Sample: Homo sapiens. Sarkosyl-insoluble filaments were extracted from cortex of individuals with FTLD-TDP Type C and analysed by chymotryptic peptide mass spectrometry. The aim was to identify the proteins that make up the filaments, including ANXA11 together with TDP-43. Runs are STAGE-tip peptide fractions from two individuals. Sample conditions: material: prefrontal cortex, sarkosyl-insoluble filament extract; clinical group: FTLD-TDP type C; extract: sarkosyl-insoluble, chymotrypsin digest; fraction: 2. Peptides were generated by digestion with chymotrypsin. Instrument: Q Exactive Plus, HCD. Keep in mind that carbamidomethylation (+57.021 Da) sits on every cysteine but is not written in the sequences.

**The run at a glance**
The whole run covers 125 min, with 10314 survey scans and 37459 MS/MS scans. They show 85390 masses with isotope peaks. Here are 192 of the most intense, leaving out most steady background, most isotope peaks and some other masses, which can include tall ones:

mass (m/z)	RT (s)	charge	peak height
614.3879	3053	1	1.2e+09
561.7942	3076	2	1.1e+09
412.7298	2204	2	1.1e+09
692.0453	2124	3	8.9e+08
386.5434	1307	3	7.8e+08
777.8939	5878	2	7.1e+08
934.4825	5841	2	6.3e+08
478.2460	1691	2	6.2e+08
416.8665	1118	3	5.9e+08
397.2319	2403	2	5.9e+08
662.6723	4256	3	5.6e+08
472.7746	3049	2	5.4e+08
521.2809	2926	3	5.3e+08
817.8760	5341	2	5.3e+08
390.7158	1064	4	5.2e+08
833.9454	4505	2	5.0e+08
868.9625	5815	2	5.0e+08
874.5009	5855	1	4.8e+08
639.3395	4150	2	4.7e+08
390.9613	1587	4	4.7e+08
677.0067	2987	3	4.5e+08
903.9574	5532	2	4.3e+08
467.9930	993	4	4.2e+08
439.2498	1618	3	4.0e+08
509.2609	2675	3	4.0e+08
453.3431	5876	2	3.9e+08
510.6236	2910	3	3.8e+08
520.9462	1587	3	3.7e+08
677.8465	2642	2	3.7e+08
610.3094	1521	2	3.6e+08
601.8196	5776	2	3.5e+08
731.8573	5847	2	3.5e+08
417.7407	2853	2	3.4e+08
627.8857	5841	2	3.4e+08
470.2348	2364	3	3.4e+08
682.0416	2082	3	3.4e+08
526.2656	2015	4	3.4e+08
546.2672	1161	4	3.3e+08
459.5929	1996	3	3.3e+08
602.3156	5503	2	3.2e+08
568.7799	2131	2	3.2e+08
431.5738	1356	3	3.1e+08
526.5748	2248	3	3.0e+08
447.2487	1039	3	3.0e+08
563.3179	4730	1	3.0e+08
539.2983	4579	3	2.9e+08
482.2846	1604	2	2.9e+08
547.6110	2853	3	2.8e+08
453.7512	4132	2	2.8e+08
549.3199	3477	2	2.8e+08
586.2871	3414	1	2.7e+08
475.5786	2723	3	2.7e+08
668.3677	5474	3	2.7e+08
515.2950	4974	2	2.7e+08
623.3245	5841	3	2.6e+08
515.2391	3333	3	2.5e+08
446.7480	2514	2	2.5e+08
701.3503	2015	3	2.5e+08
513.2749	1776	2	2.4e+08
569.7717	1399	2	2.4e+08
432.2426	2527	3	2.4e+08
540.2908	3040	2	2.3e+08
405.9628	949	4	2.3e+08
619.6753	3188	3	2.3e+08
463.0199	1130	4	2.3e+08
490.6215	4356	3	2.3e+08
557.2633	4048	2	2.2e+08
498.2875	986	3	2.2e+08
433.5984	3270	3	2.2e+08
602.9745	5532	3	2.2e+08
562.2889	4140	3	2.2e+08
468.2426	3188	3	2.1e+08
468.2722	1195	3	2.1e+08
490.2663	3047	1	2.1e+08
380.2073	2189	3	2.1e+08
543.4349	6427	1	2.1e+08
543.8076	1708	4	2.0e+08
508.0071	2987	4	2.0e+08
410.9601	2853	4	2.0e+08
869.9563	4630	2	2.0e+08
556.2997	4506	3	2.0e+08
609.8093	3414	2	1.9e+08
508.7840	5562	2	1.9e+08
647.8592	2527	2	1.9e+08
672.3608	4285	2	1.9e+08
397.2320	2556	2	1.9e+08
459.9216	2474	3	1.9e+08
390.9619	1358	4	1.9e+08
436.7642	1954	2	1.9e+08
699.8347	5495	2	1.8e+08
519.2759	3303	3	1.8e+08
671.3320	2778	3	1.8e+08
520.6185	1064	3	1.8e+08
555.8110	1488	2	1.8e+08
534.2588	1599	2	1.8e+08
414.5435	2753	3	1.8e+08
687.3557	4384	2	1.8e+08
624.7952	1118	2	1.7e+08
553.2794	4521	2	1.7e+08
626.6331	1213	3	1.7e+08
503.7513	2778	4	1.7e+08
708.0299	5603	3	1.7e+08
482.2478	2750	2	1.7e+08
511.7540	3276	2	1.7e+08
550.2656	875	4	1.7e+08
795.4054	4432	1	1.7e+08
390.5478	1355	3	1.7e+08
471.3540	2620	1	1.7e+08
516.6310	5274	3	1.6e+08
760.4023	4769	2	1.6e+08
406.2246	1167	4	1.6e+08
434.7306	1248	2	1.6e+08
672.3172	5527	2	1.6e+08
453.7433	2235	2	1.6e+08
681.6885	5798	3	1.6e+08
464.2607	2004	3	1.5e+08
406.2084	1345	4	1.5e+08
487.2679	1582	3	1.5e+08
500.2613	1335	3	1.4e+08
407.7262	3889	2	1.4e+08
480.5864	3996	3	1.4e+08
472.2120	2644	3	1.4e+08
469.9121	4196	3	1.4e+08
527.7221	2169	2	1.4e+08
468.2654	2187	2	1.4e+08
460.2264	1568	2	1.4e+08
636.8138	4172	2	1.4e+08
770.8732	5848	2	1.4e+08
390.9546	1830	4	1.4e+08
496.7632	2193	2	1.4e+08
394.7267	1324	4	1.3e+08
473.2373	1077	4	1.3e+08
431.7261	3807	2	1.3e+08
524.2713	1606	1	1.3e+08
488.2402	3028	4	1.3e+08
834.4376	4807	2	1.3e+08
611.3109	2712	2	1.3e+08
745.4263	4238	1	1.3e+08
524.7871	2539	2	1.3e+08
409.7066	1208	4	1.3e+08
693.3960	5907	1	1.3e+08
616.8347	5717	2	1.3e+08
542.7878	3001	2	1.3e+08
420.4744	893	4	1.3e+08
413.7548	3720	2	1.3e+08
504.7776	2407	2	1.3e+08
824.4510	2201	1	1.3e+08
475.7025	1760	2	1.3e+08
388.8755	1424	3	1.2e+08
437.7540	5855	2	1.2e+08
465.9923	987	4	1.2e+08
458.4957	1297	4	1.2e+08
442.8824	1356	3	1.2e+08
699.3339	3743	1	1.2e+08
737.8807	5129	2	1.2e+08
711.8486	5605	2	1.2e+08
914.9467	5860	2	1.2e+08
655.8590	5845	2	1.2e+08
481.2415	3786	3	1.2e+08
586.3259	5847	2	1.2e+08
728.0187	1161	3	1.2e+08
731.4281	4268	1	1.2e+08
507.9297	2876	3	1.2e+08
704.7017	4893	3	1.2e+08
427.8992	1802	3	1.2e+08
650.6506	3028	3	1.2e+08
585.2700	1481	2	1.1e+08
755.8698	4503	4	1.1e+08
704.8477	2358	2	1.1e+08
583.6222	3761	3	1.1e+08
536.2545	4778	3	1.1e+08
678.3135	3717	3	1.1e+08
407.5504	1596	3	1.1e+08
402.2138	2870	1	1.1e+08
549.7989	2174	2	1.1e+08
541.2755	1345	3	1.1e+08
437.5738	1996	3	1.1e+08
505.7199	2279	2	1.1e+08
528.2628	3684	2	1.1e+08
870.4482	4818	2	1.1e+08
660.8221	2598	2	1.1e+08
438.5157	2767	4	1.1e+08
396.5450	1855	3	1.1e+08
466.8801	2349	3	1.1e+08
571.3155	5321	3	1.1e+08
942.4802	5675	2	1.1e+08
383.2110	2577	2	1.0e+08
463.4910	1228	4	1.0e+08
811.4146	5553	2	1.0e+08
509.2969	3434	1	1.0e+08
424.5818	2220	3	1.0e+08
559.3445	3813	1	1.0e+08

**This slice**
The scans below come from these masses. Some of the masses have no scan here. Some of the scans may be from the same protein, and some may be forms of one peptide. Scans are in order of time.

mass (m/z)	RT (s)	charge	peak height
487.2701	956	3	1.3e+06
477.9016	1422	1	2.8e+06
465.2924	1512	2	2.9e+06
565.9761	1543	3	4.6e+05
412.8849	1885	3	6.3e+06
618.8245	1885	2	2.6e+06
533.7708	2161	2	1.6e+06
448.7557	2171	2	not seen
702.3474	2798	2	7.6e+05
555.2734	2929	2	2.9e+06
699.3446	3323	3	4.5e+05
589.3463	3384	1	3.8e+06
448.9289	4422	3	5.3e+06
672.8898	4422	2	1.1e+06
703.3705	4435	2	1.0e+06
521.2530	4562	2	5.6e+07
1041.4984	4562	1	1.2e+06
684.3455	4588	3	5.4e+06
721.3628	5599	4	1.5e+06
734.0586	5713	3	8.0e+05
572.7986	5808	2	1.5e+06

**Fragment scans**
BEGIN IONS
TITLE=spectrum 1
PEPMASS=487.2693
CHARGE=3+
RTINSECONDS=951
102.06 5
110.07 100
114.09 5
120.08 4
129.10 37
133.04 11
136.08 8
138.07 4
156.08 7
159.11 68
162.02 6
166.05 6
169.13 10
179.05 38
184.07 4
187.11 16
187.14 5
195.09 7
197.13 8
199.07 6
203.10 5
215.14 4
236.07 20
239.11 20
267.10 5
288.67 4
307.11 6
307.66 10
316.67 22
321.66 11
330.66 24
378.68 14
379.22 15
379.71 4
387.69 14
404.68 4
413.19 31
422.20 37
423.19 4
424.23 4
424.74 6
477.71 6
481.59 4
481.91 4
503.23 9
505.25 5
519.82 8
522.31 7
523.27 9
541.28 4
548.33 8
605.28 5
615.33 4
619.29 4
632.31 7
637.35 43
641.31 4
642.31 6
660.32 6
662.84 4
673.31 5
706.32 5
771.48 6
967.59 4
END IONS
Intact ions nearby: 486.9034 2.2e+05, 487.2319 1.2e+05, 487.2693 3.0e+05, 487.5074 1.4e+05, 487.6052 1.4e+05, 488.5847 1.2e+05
Ion assignments: a2 159.11; y12^2 637.35; y1 179.05; y2 236.07; b2 187.11; immonium C(cam) 133.04; y5 503.23; y10^2 522.31; y3 307.11; immonium E 102.06
Best candidate: SVTEGKKKVPVAGC
Assignment confidence: strong
Alternatives: nothing close
Protein: Translation initiation factor IF-2, mitochondrial (MTIF2, P46199)

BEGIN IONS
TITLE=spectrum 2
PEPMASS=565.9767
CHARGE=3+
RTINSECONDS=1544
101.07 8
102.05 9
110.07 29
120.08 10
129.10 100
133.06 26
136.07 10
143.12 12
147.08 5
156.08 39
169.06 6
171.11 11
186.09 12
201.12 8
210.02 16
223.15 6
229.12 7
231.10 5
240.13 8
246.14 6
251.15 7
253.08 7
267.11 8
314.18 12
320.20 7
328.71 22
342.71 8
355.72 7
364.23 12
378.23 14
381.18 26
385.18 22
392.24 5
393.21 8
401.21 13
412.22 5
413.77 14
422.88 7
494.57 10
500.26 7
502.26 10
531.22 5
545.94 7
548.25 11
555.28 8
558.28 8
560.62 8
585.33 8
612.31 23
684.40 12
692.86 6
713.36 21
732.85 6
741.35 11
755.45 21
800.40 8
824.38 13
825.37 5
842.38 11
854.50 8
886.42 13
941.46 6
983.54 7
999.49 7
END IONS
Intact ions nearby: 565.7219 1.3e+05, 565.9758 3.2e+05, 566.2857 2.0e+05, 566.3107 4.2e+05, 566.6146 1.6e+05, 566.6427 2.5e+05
Ion assignments: y1 156.08; immonium H 110.07; y6 612.31; y3 385.18; b7 755.45; y7 713.36; b7^2 378.23; y8-H2O 824.38; b6 684.40; y8 842.38; immonium E 102.05; y2-NH3 267.11; b6^2 342.71; immonium Q 101.07; y5 555.28; b8 854.50; b9 983.54; y9 941.46; y8-NH3 825.37
Best candidate: RKTQVAAVETGGITQH
Assignment confidence: very strong
Alternatives: nothing close
Protein: Translation initiation factor IF-2, mitochondrial (MTIF2, P46199)

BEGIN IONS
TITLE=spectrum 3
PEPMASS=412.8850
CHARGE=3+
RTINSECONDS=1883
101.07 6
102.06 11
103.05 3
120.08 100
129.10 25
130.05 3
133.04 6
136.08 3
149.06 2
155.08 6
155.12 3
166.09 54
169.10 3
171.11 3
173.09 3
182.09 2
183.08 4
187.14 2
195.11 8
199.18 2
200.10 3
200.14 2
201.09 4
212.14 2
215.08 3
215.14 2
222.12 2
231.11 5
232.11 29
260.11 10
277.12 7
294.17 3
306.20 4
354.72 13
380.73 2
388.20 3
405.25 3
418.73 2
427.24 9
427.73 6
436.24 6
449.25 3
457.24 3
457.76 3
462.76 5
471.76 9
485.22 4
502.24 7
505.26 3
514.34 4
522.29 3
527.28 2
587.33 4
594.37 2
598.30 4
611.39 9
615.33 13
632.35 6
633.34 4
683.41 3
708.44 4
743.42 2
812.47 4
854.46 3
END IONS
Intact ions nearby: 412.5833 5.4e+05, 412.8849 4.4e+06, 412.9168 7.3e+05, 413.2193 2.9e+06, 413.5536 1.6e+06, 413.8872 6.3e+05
Ion assignments: immonium F 120.08; y1 166.09; a2 232.11; b5 615.33; immonium E 102.06; b2 260.11; b8^2 471.76; b7-H2O^2 427.24; y2-H2O 277.12; b4 502.24; a1 133.04; b7^2 436.24; immonium Q 101.07; b7-NH3^2 427.73; b8-H2O^2 462.76; internal-AE 201.09; internal-AE-H2O 183.08; b4-NH3 485.22; b5-NH3 598.30; a5 587.33; internal-KQAE 457.24; internal-AE-CO 173.09; internal-QA 200.10; b3 388.20; b7-NH3 854.46; b6 743.42; b9-H2O^2 527.28
Best candidate: CVKNIKQAEF
Assignment confidence: very strong
Alternatives: nothing close
Protein: S-adenosylhomocysteine hydrolase-like protein 1 (AHCYL1, O43865) (or a close relative)

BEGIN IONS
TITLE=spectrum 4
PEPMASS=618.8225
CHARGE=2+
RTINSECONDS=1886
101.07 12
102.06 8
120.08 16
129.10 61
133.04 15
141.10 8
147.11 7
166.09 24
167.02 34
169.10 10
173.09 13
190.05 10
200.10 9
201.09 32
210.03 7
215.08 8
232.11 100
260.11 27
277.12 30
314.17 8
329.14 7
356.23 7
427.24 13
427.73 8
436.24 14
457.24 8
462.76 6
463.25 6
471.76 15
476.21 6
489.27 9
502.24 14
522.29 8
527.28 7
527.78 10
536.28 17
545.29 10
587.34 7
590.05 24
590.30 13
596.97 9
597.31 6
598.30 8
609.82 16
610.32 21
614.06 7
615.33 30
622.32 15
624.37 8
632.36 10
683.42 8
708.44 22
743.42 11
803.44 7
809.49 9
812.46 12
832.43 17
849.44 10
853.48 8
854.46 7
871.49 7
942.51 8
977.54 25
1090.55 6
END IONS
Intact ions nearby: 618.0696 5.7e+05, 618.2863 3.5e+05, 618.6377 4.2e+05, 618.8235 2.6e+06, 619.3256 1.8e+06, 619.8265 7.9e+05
Same neutral mass as scan 3, in a different charge state and at about the same time. Recurring here: that scan's b2, b4, b5, b6, b7^2, b8^2 and y1.
Ion assignments: a2 232.11; internal-AE 201.09; y2-H2O 277.12; b5 615.33; b2 260.11; y8 977.54; y1 166.09; p-NH3^2 610.32; b9^2 536.28; immonium F 120.08; p-H2O^2 609.82; a1 133.04; y5 622.32; b8^2 471.76; b7^2 436.24; b4 502.24; internal-AE-CO 173.09; b7-H2O^2 427.24; immonium Q 101.07; b6 743.42; y7 849.44; b9-NH3^2 527.78; y8^2 489.27; internal-QA 200.10; internal-KQAE 457.24; b8 942.51; immonium E 102.06; b7-NH3^2 427.73; b7-H2O 853.48; b5-NH3 598.30; b7 871.49; internal-QAE 329.14; a5 587.34; internal-KNI 356.23; b9-H2O^2 527.28; b7-NH3 854.46; y4-H2O 476.21; b8-H2O^2 462.76; b8-NH3^2 463.25
Best candidate: CVKNIKQAEF
Assignment confidence: very strong
Alternatives: nothing close
Protein: S-adenosylhomocysteine hydrolase-like protein 1 (AHCYL1, O43865) (or a close relative)

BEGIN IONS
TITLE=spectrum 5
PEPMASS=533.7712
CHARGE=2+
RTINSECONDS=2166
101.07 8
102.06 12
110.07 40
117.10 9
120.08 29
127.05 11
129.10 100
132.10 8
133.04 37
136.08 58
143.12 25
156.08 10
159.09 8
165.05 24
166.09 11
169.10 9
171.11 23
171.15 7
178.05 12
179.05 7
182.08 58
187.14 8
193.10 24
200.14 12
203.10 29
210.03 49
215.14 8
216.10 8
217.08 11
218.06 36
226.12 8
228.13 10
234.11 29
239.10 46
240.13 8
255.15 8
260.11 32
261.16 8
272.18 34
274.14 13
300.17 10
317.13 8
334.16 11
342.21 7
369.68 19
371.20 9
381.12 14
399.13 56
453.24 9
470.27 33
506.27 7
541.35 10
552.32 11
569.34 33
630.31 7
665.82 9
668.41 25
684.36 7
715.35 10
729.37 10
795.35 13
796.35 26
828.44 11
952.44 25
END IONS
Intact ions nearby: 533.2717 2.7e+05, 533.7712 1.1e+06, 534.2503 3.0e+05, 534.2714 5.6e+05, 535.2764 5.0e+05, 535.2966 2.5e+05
Ion assignments: y1 182.08; immonium Y 136.08; y3 399.13; y2 239.10; immonium C(cam) 133.04; b5 470.27; b6 569.34; b7 668.41; y3-H2O 381.12; b6-NH3 552.32; b8 828.44; a6 541.35; b5-NH3 453.24; b4 371.20; internal-VCG 317.13; immonium Q 101.07; b3-NH3 226.12
Best candidate: GGKQVVVCGY
Assignment confidence: very strong
Alternatives: nothing close
Protein: S-adenosylhomocysteine hydrolase-like protein 1 (AHCYL1, O43865) (or a close relative)

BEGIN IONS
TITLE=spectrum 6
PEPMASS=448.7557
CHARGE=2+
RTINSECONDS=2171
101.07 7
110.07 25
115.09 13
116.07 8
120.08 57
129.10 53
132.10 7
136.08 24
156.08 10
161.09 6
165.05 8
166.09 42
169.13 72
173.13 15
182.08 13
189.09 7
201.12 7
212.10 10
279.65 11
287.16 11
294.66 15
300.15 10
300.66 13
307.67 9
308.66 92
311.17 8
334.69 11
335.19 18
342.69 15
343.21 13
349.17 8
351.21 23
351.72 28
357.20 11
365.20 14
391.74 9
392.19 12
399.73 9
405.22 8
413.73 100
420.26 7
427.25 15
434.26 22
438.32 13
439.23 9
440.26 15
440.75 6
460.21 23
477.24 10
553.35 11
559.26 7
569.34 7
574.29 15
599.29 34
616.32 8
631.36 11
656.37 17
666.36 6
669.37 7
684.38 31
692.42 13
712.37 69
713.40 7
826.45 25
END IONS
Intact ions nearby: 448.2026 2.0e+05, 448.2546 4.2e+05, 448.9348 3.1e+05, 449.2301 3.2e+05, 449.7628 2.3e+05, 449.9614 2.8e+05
Ion assignments: immonium F 120.08; y1 166.09; immonium Y 136.08; b5 631.36; b6-NH3^2 357.20; b5-NH3^2 307.67; b3 420.26; b6-NH3 713.40
Best candidate: KKYPNVF as its M+1 isotope
Assignment confidence: weak
Alternatives: nothing close
Protein: S-adenosylhomocysteine hydrolase-like protein 1 (AHCYL1, O43865), if the peptide is right

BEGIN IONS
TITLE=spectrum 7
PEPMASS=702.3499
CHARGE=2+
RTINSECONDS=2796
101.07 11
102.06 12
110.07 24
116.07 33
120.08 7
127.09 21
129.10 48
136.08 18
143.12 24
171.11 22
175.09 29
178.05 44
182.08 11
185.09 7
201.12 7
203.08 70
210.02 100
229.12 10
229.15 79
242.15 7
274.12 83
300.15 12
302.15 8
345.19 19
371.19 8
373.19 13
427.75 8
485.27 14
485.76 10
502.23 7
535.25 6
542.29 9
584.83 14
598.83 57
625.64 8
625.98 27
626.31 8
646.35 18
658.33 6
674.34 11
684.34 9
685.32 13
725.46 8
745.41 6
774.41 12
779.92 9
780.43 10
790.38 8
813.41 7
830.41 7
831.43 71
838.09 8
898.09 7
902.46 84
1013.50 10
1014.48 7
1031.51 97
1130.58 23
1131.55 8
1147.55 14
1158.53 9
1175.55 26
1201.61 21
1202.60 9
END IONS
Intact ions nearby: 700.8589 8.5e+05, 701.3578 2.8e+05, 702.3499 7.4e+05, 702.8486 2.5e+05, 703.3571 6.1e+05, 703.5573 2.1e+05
Ion assignments: y10 1031.51; y9 902.46; b3 274.12; y2 229.15; y8 831.43; b2 203.08; a2 175.09; b12 1175.55; internal-AV-CO 143.12; y11 1130.58; internal-AV 171.11; y12 1201.61; a4 345.19; y6 646.35; a12 1147.55; b4 373.19; y7 774.41; internal-AVE 300.15; immonium E 102.06; immonium Q 101.07; y10-H2O 1013.50; internal-VE 229.12; internal-MAV 302.15; internal-AVEA 371.19; internal-VE-CO 201.12; internal-SP 185.09; y8-H2O 813.41; b5 502.23; y10-NH3 1014.48
Best candidate: AMAVEAGQSRSSPL
Assignment confidence: very strong
Alternatives: nothing close
Protein: Regulator of MON1-CCZ1 complex (RMC1, Q96DM3)

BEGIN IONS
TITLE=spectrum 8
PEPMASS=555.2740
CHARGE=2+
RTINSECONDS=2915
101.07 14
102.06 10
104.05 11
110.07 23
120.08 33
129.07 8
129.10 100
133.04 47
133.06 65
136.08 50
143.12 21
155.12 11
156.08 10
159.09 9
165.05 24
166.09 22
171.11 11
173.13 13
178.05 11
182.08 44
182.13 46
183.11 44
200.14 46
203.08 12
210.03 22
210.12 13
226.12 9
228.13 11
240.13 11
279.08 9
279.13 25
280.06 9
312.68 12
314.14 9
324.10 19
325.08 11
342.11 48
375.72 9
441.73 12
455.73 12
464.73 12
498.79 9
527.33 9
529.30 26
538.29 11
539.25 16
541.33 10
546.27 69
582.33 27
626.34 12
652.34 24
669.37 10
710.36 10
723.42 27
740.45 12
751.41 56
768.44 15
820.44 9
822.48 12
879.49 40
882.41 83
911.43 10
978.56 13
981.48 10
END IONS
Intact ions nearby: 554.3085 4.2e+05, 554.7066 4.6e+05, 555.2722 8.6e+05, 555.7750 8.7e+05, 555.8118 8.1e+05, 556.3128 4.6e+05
Ion assignments: y7 882.41; p-H2O^2 546.27; b7-NH3 751.41; immonium Y 136.08; y2 342.11; immonium C(cam) 133.04; a2 200.14; y1 182.08; b6-NH3 652.34; y2-H2O 324.10; b5-NH3 539.25; b7 768.44; a1 101.07; b2-H2O 210.12; b8-H2O^2 455.73; b8^2 464.73; b2 228.13; y5 710.36; b8-NH3 911.43; y8 981.48; b6 669.37; b7-H2O^2 375.72
Best candidate: QVGDRIVCY
Assignment confidence: very strong
Alternatives: nothing close
Protein: Translation initiation factor IF-2, mitochondrial (MTIF2, P46199)

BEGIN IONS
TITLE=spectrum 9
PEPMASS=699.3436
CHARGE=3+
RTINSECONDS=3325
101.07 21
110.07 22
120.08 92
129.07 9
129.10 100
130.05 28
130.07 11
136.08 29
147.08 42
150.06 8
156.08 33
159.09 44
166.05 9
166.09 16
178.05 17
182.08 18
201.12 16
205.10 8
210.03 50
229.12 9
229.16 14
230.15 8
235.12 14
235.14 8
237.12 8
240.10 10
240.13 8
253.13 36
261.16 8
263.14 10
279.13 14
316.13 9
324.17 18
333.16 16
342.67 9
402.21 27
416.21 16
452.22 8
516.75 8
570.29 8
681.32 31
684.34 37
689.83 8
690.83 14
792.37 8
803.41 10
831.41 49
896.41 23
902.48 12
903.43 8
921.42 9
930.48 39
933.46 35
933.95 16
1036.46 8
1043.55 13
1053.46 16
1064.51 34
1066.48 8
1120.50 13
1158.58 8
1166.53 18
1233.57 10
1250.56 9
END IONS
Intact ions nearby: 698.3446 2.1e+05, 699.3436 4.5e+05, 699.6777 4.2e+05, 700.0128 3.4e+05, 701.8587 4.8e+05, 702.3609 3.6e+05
Ion assignments: immonium F 120.08; b7 831.41; b8 930.48; b6 684.34; y2 253.13; y1 156.08; y6 681.32; immonium H 110.07; immonium Q 101.07; y3 324.17; y10 1166.53; y9 1053.46; b7^2 416.21; y2-H2O 235.12; b9 1043.55; a8 902.48; a7 803.41; b6^2 342.67; y7-NH3 792.37; b5 570.29; y4 452.22; b10 1158.58
Best candidate: IRDANNFVLDEQTQQAPH
Assignment confidence: very strong
Alternatives: nothing close
Protein: PH-interacting protein (PHIP, Q8WWQ0)

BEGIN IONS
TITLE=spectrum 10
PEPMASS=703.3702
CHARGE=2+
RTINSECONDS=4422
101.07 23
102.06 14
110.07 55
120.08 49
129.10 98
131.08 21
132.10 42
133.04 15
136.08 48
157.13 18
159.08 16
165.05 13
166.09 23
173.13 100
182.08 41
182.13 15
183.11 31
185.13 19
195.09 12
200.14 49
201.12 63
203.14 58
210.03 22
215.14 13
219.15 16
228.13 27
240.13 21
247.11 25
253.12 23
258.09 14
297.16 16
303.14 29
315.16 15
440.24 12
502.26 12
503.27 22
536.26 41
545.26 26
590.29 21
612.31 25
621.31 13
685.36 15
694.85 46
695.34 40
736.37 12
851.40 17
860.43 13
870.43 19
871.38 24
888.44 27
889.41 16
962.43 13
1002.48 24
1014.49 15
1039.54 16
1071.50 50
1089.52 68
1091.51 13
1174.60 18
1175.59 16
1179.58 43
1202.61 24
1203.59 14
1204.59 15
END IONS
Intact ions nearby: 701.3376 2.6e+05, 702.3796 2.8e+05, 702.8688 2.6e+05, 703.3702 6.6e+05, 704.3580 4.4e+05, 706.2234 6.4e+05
Ion assignments: a2 173.13; b10 1089.52; b2 201.12; y2 203.14; b10-H2O 1071.50; y1 132.10; b10-H2O^2 536.26; b2-H2O 183.11; b8 888.44; b10^2 545.26; b11 1202.61; b9 1002.48; b8-H2O 870.43; y2-H2O 185.13; a11 1174.60; internal-SLN-H2O 297.16; internal-SLN 315.16; immonium E 102.06
Best candidate: TVESRDSLNSIAL as its M+1 isotope
Assignment confidence: very strong
Alternatives: nothing close
Protein: Oxidation resistance protein 1 (OXR1, Q8N573)

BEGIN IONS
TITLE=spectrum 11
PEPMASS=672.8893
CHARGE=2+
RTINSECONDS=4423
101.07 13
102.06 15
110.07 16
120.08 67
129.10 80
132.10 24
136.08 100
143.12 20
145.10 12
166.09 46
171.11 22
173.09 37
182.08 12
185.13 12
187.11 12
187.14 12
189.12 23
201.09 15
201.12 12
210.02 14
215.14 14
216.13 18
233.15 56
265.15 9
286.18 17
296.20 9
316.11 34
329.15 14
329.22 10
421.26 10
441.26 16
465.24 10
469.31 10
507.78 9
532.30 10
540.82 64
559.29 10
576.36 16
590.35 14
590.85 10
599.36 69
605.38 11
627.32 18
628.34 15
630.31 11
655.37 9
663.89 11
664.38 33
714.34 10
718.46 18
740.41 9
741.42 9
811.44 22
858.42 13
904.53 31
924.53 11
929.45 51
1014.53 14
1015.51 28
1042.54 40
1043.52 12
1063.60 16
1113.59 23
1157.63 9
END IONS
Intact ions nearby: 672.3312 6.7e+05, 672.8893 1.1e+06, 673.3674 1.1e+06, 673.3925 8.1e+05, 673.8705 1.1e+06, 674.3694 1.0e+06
Ion assignments: immonium F 120.08; b10^2 540.82; y1 166.09; p-NH3^2 664.38; y8 904.53; b8 811.44; b2 171.11; a2 143.12; y6 718.46; b6 627.32; b4 441.26; b10-NH3 1063.60; immonium E 102.06; b11^2 590.35; b9 924.53; y5 605.38; p-H2O^2 663.89; b10-NH3^2 532.30; y3 421.26; y2 265.15; y10-NH3 1157.63; b7 740.41
Best candidate: VANRGEIAIRVF
Assignment confidence: very strong
Alternatives: nothing close
Protein: Pyruvate carboxylase, mitochondrial (PC, P11498)

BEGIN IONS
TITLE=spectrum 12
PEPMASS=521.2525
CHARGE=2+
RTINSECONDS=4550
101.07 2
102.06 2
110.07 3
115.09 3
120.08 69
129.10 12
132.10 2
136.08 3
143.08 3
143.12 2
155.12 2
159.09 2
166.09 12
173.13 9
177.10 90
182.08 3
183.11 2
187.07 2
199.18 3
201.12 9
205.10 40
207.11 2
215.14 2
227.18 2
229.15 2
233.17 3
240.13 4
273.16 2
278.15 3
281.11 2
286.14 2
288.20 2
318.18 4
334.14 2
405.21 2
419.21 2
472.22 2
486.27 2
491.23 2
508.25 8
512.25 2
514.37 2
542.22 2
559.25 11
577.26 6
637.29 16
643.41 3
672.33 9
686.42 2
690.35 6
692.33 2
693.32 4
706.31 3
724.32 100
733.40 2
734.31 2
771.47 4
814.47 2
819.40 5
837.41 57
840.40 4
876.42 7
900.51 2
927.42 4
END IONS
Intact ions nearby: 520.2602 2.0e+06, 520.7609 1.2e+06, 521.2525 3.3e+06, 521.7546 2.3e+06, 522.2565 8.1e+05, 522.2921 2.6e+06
Ion assignments: y6 724.32; a2 177.10; immonium F 120.08; y7 837.41; b2 205.10; y5 637.29; y1 166.09; internal-LS-CO 173.13; internal-LS 201.12; y4 508.25; b8 876.42; y7-H2O 819.40; b3 318.18; y6-H2O 706.31; immonium E 102.06; y7^2 419.21; internal-ERAD 472.22; y2 281.11; y3-H2O 334.14; y4-NH3 491.23; internal-LS-H2O 183.11; internal-LSER 486.27; b4 405.21; p-H2O^2 512.25; internal-AD 187.07
Best candidate: GFLSERADF
Assignment confidence: very strong
Alternatives: nothing close
Protein: Pyruvate carboxylase, mitochondrial (PC, P11498)

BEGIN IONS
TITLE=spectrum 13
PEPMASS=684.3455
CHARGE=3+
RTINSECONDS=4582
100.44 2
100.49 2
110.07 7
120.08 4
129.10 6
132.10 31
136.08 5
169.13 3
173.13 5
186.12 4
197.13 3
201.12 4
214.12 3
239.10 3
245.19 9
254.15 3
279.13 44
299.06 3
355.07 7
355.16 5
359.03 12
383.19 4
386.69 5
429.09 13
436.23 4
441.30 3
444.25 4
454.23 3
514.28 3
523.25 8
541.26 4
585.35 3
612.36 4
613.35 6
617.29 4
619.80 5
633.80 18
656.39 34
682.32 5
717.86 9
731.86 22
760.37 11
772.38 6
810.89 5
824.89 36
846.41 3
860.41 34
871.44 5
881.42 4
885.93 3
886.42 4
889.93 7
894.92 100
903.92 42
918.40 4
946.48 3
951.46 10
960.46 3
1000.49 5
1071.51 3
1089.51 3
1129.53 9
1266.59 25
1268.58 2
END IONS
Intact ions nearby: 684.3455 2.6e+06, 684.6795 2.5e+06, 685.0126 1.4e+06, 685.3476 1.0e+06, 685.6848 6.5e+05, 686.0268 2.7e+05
Ion assignments: b17-H2O^2 894.92; b17^2 903.92; b15^2 824.89; b16^2 860.41; y1 132.10; b11 1266.59; b13^2 731.86; b11^2 633.80; b14^2 760.37; b18-H2O^2 951.46; b10 1129.53; y2 245.19; immonium H 110.07; b7 772.38; b12^2 682.32; internal-SI-CO 173.13; b8 871.44; b9 1000.49; b7^2 386.69; internal-PVGEAS 541.26; internal-PVGE 383.19; internal-SI 201.12; b4 444.25; b8^2 436.23; internal-PV-CO 169.13; b18^2 960.46; internal-PVGEA 454.23; internal-PV 197.13; b4-NH3^2 214.12; internal-PVG 254.15
Best candidate: SSRLPCAVEEHPVGEASIL
Assignment confidence: very strong
Alternatives: nothing close
Protein: Translation initiation factor IF-2, mitochondrial (MTIF2, P46199)

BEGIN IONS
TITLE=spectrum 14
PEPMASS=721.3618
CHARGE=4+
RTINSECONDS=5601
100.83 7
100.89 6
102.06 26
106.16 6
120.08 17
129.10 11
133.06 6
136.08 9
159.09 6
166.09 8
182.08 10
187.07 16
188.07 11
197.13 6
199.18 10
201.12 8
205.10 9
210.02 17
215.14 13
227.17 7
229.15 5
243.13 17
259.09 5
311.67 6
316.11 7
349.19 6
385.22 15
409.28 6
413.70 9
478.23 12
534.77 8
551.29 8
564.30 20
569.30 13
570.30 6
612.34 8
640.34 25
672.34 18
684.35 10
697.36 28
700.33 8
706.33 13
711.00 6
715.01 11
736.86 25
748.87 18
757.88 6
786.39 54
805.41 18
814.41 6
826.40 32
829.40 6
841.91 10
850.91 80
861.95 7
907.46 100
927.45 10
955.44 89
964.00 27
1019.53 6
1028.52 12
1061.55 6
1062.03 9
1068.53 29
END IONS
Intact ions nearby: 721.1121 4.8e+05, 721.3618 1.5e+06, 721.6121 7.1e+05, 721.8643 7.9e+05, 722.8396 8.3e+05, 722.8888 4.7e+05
Ion assignments: y15^2 907.46; b9 955.44; y14^2 850.91; y13^2 786.39; b8 826.40; b10 1068.53; b7 697.36; y16^2 964.00; immonium E 102.06; b6 640.34; y12^2 736.86; y9^2 564.30; y11^2 672.34; internal-EI 243.13; internal-GE 187.07; b3 385.22; b5 569.30; internal-EI-CO 215.14; b9^2 478.23; y17^2 1028.52; a9 927.45; internal-IL-CO 199.18; y14-H2O^2 841.91; b8^2 413.70; y1 205.10; b10^2 534.77; b5-H2O 551.29; a6 612.34; internal-IL 227.17; internal-GEE 316.11; immonium W 159.09; b7^2 349.19; b6-H2O^2 311.67; internal-EE 259.09
Best candidate: RDLPSAGEEILEVESEPRAREVVDW as its M+1 isotope
Assignment confidence: very strong
Alternatives: nothing close
Protein: Translation initiation factor IF-2, mitochondrial (MTIF2, P46199)

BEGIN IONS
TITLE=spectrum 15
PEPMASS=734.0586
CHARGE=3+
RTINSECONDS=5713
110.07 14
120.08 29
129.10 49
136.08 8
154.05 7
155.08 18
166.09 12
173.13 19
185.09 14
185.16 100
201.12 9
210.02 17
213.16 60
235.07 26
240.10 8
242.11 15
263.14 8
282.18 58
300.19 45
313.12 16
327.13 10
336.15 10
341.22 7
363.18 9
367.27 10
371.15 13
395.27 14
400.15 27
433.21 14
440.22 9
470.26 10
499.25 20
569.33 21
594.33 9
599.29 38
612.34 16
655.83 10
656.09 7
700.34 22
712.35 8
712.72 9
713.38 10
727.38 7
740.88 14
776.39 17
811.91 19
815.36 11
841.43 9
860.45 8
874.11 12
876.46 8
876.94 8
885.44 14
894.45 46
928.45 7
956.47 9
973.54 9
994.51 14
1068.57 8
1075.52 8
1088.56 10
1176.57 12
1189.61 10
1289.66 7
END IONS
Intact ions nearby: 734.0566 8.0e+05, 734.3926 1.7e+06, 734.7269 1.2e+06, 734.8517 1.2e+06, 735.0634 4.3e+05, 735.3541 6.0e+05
Ion assignments: a2 185.16; b2 213.16; b3-H2O 282.18; y17^2 894.45; b3 300.19; y6 599.29; immonium F 120.08; y7 700.34; internal-PSGEK 499.25; internal-SL-CO 173.13; internal-PG 155.08; internal-PSGEKI 612.34; internal-PSG 242.11; immonium H 110.07; internal-PS 185.09; y19^2 994.51; b4-H2O 395.27; y17-H2O^2 885.44; internal-PSGE 371.15; y11 1176.57; y1 166.09; y8 815.36; internal-PGHA 363.18; internal-SL 201.12; y10 1075.52; y12 1289.66; y9 928.45
Best candidate: LVSLPSGEKITFLDTPGHAAF
Assignment confidence: very strong
Alternatives: nothing close
Protein: Translation initiation factor IF-2, mitochondrial (MTIF2, P46199)

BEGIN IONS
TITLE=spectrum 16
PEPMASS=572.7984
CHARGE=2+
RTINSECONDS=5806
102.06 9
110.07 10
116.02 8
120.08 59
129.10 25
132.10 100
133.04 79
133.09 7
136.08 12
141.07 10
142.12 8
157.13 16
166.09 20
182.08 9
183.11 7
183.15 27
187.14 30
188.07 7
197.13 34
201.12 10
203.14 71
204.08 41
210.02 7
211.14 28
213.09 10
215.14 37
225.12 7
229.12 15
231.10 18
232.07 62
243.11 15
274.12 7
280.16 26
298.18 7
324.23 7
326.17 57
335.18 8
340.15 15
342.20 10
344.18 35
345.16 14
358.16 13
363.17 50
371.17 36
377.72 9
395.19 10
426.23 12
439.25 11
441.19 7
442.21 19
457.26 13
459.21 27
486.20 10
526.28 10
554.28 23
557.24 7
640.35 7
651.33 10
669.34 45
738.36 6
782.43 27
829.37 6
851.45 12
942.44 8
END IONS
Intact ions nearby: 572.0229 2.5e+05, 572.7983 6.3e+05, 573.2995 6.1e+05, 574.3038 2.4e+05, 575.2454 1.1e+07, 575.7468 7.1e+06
Ion assignments: y1 132.10; immonium C(cam) 133.04; y2 203.14; internal-CA 232.07; b3-H2O 326.17; y3 363.17; b6 669.34; internal-CA-CO 204.08; b2 215.14; internal-PIC 371.17; b3 344.18; b2-H2O 197.13; a2 187.14; internal-PI 211.14; b7 782.43; internal-TEID 459.21; internal-PI-CO 183.15; b5-H2O 554.28; internal-PICA 442.21; internal-TE 231.10; internal-ID 229.12; internal-EID-H2O 340.15; y3-H2O 345.16; b4 457.26; internal-EID 358.16; b4-H2O 439.25; b6-H2O 651.33; internal-DP 213.09; internal-ID-CO 201.12; internal-DPIC 486.20; immonium E 102.06; internal-IC 274.12
Best candidate: ITEIDPICAL
Assignment confidence: very strong
Alternatives: nothing close
Protein: S-adenosylhomocysteine hydrolase-like protein 1 (AHCYL1, O43865)

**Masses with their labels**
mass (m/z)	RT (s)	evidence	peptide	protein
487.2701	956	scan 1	SVTEGKKKVPVAGC	MTIF2
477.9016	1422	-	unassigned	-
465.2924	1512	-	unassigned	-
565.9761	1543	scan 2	RKTQVAAVETGGITQH	MTIF2
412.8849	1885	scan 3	CVKNIKQAEF	AHCYL1 (or a close relative)
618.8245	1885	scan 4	CVKNIKQAEF	AHCYL1 (or a close relative)
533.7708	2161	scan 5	GGKQVVVCGY	AHCYL1 (or a close relative)
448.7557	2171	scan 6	KKYPNVF as its M+1 isotope (only a guess)	AHCYL1, if the peptide is right
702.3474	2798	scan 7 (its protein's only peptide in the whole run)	AMAVEAGQSRSSPL	RMC1 (rests on one peptide)
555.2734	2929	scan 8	QVGDRIVCY	MTIF2
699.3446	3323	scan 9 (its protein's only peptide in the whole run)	IRDANNFVLDEQTQQAPH	PHIP (rests on one peptide)
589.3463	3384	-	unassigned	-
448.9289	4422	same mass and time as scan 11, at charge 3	VANRGEIAIRVF	PC
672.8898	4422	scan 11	VANRGEIAIRVF	PC
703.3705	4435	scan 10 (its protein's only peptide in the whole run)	TVESRDSLNSIAL as its M+1 isotope	OXR1 (rests on one peptide)
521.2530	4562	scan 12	GFLSERADF	PC
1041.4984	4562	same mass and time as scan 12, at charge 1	GFLSERADF	PC
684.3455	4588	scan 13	SSRLPCAVEEHPVGEASIL	MTIF2
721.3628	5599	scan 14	RDLPSAGEEILEVESEPRAREVVDW as its M+1 isotope	MTIF2
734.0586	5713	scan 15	LVSLPSGEKITFLDTPGHAAF	MTIF2
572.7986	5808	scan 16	ITEIDPICAL	AHCYL1

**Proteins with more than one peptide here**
- Scans 1, 2, 8, 13, 14 and 15: 6 peptides of Translation initiation factor IF-2, mitochondrial (MTIF2, P46199). These scans cover residues 201-216, 221-241, 422-446, 611-629, 633-646 and 704-712 of its 727 residues.
- Scans 3, 4, 5 and 16: 3 peptides of S-adenosylhomocysteine hydrolase-like protein 1 (AHCYL1, O43865). These scans cover residues 106-115, 310-319 and 339-348 of its 530 residues. 2 of the peptides could also come from a close relative. Scan 6 may belong here too.
- Scans 11 and 12: 2 peptides of Pyruvate carboxylase, mitochondrial (PC, P11498). These scans cover residues 42-53 and 119-127 of its 1178 residues.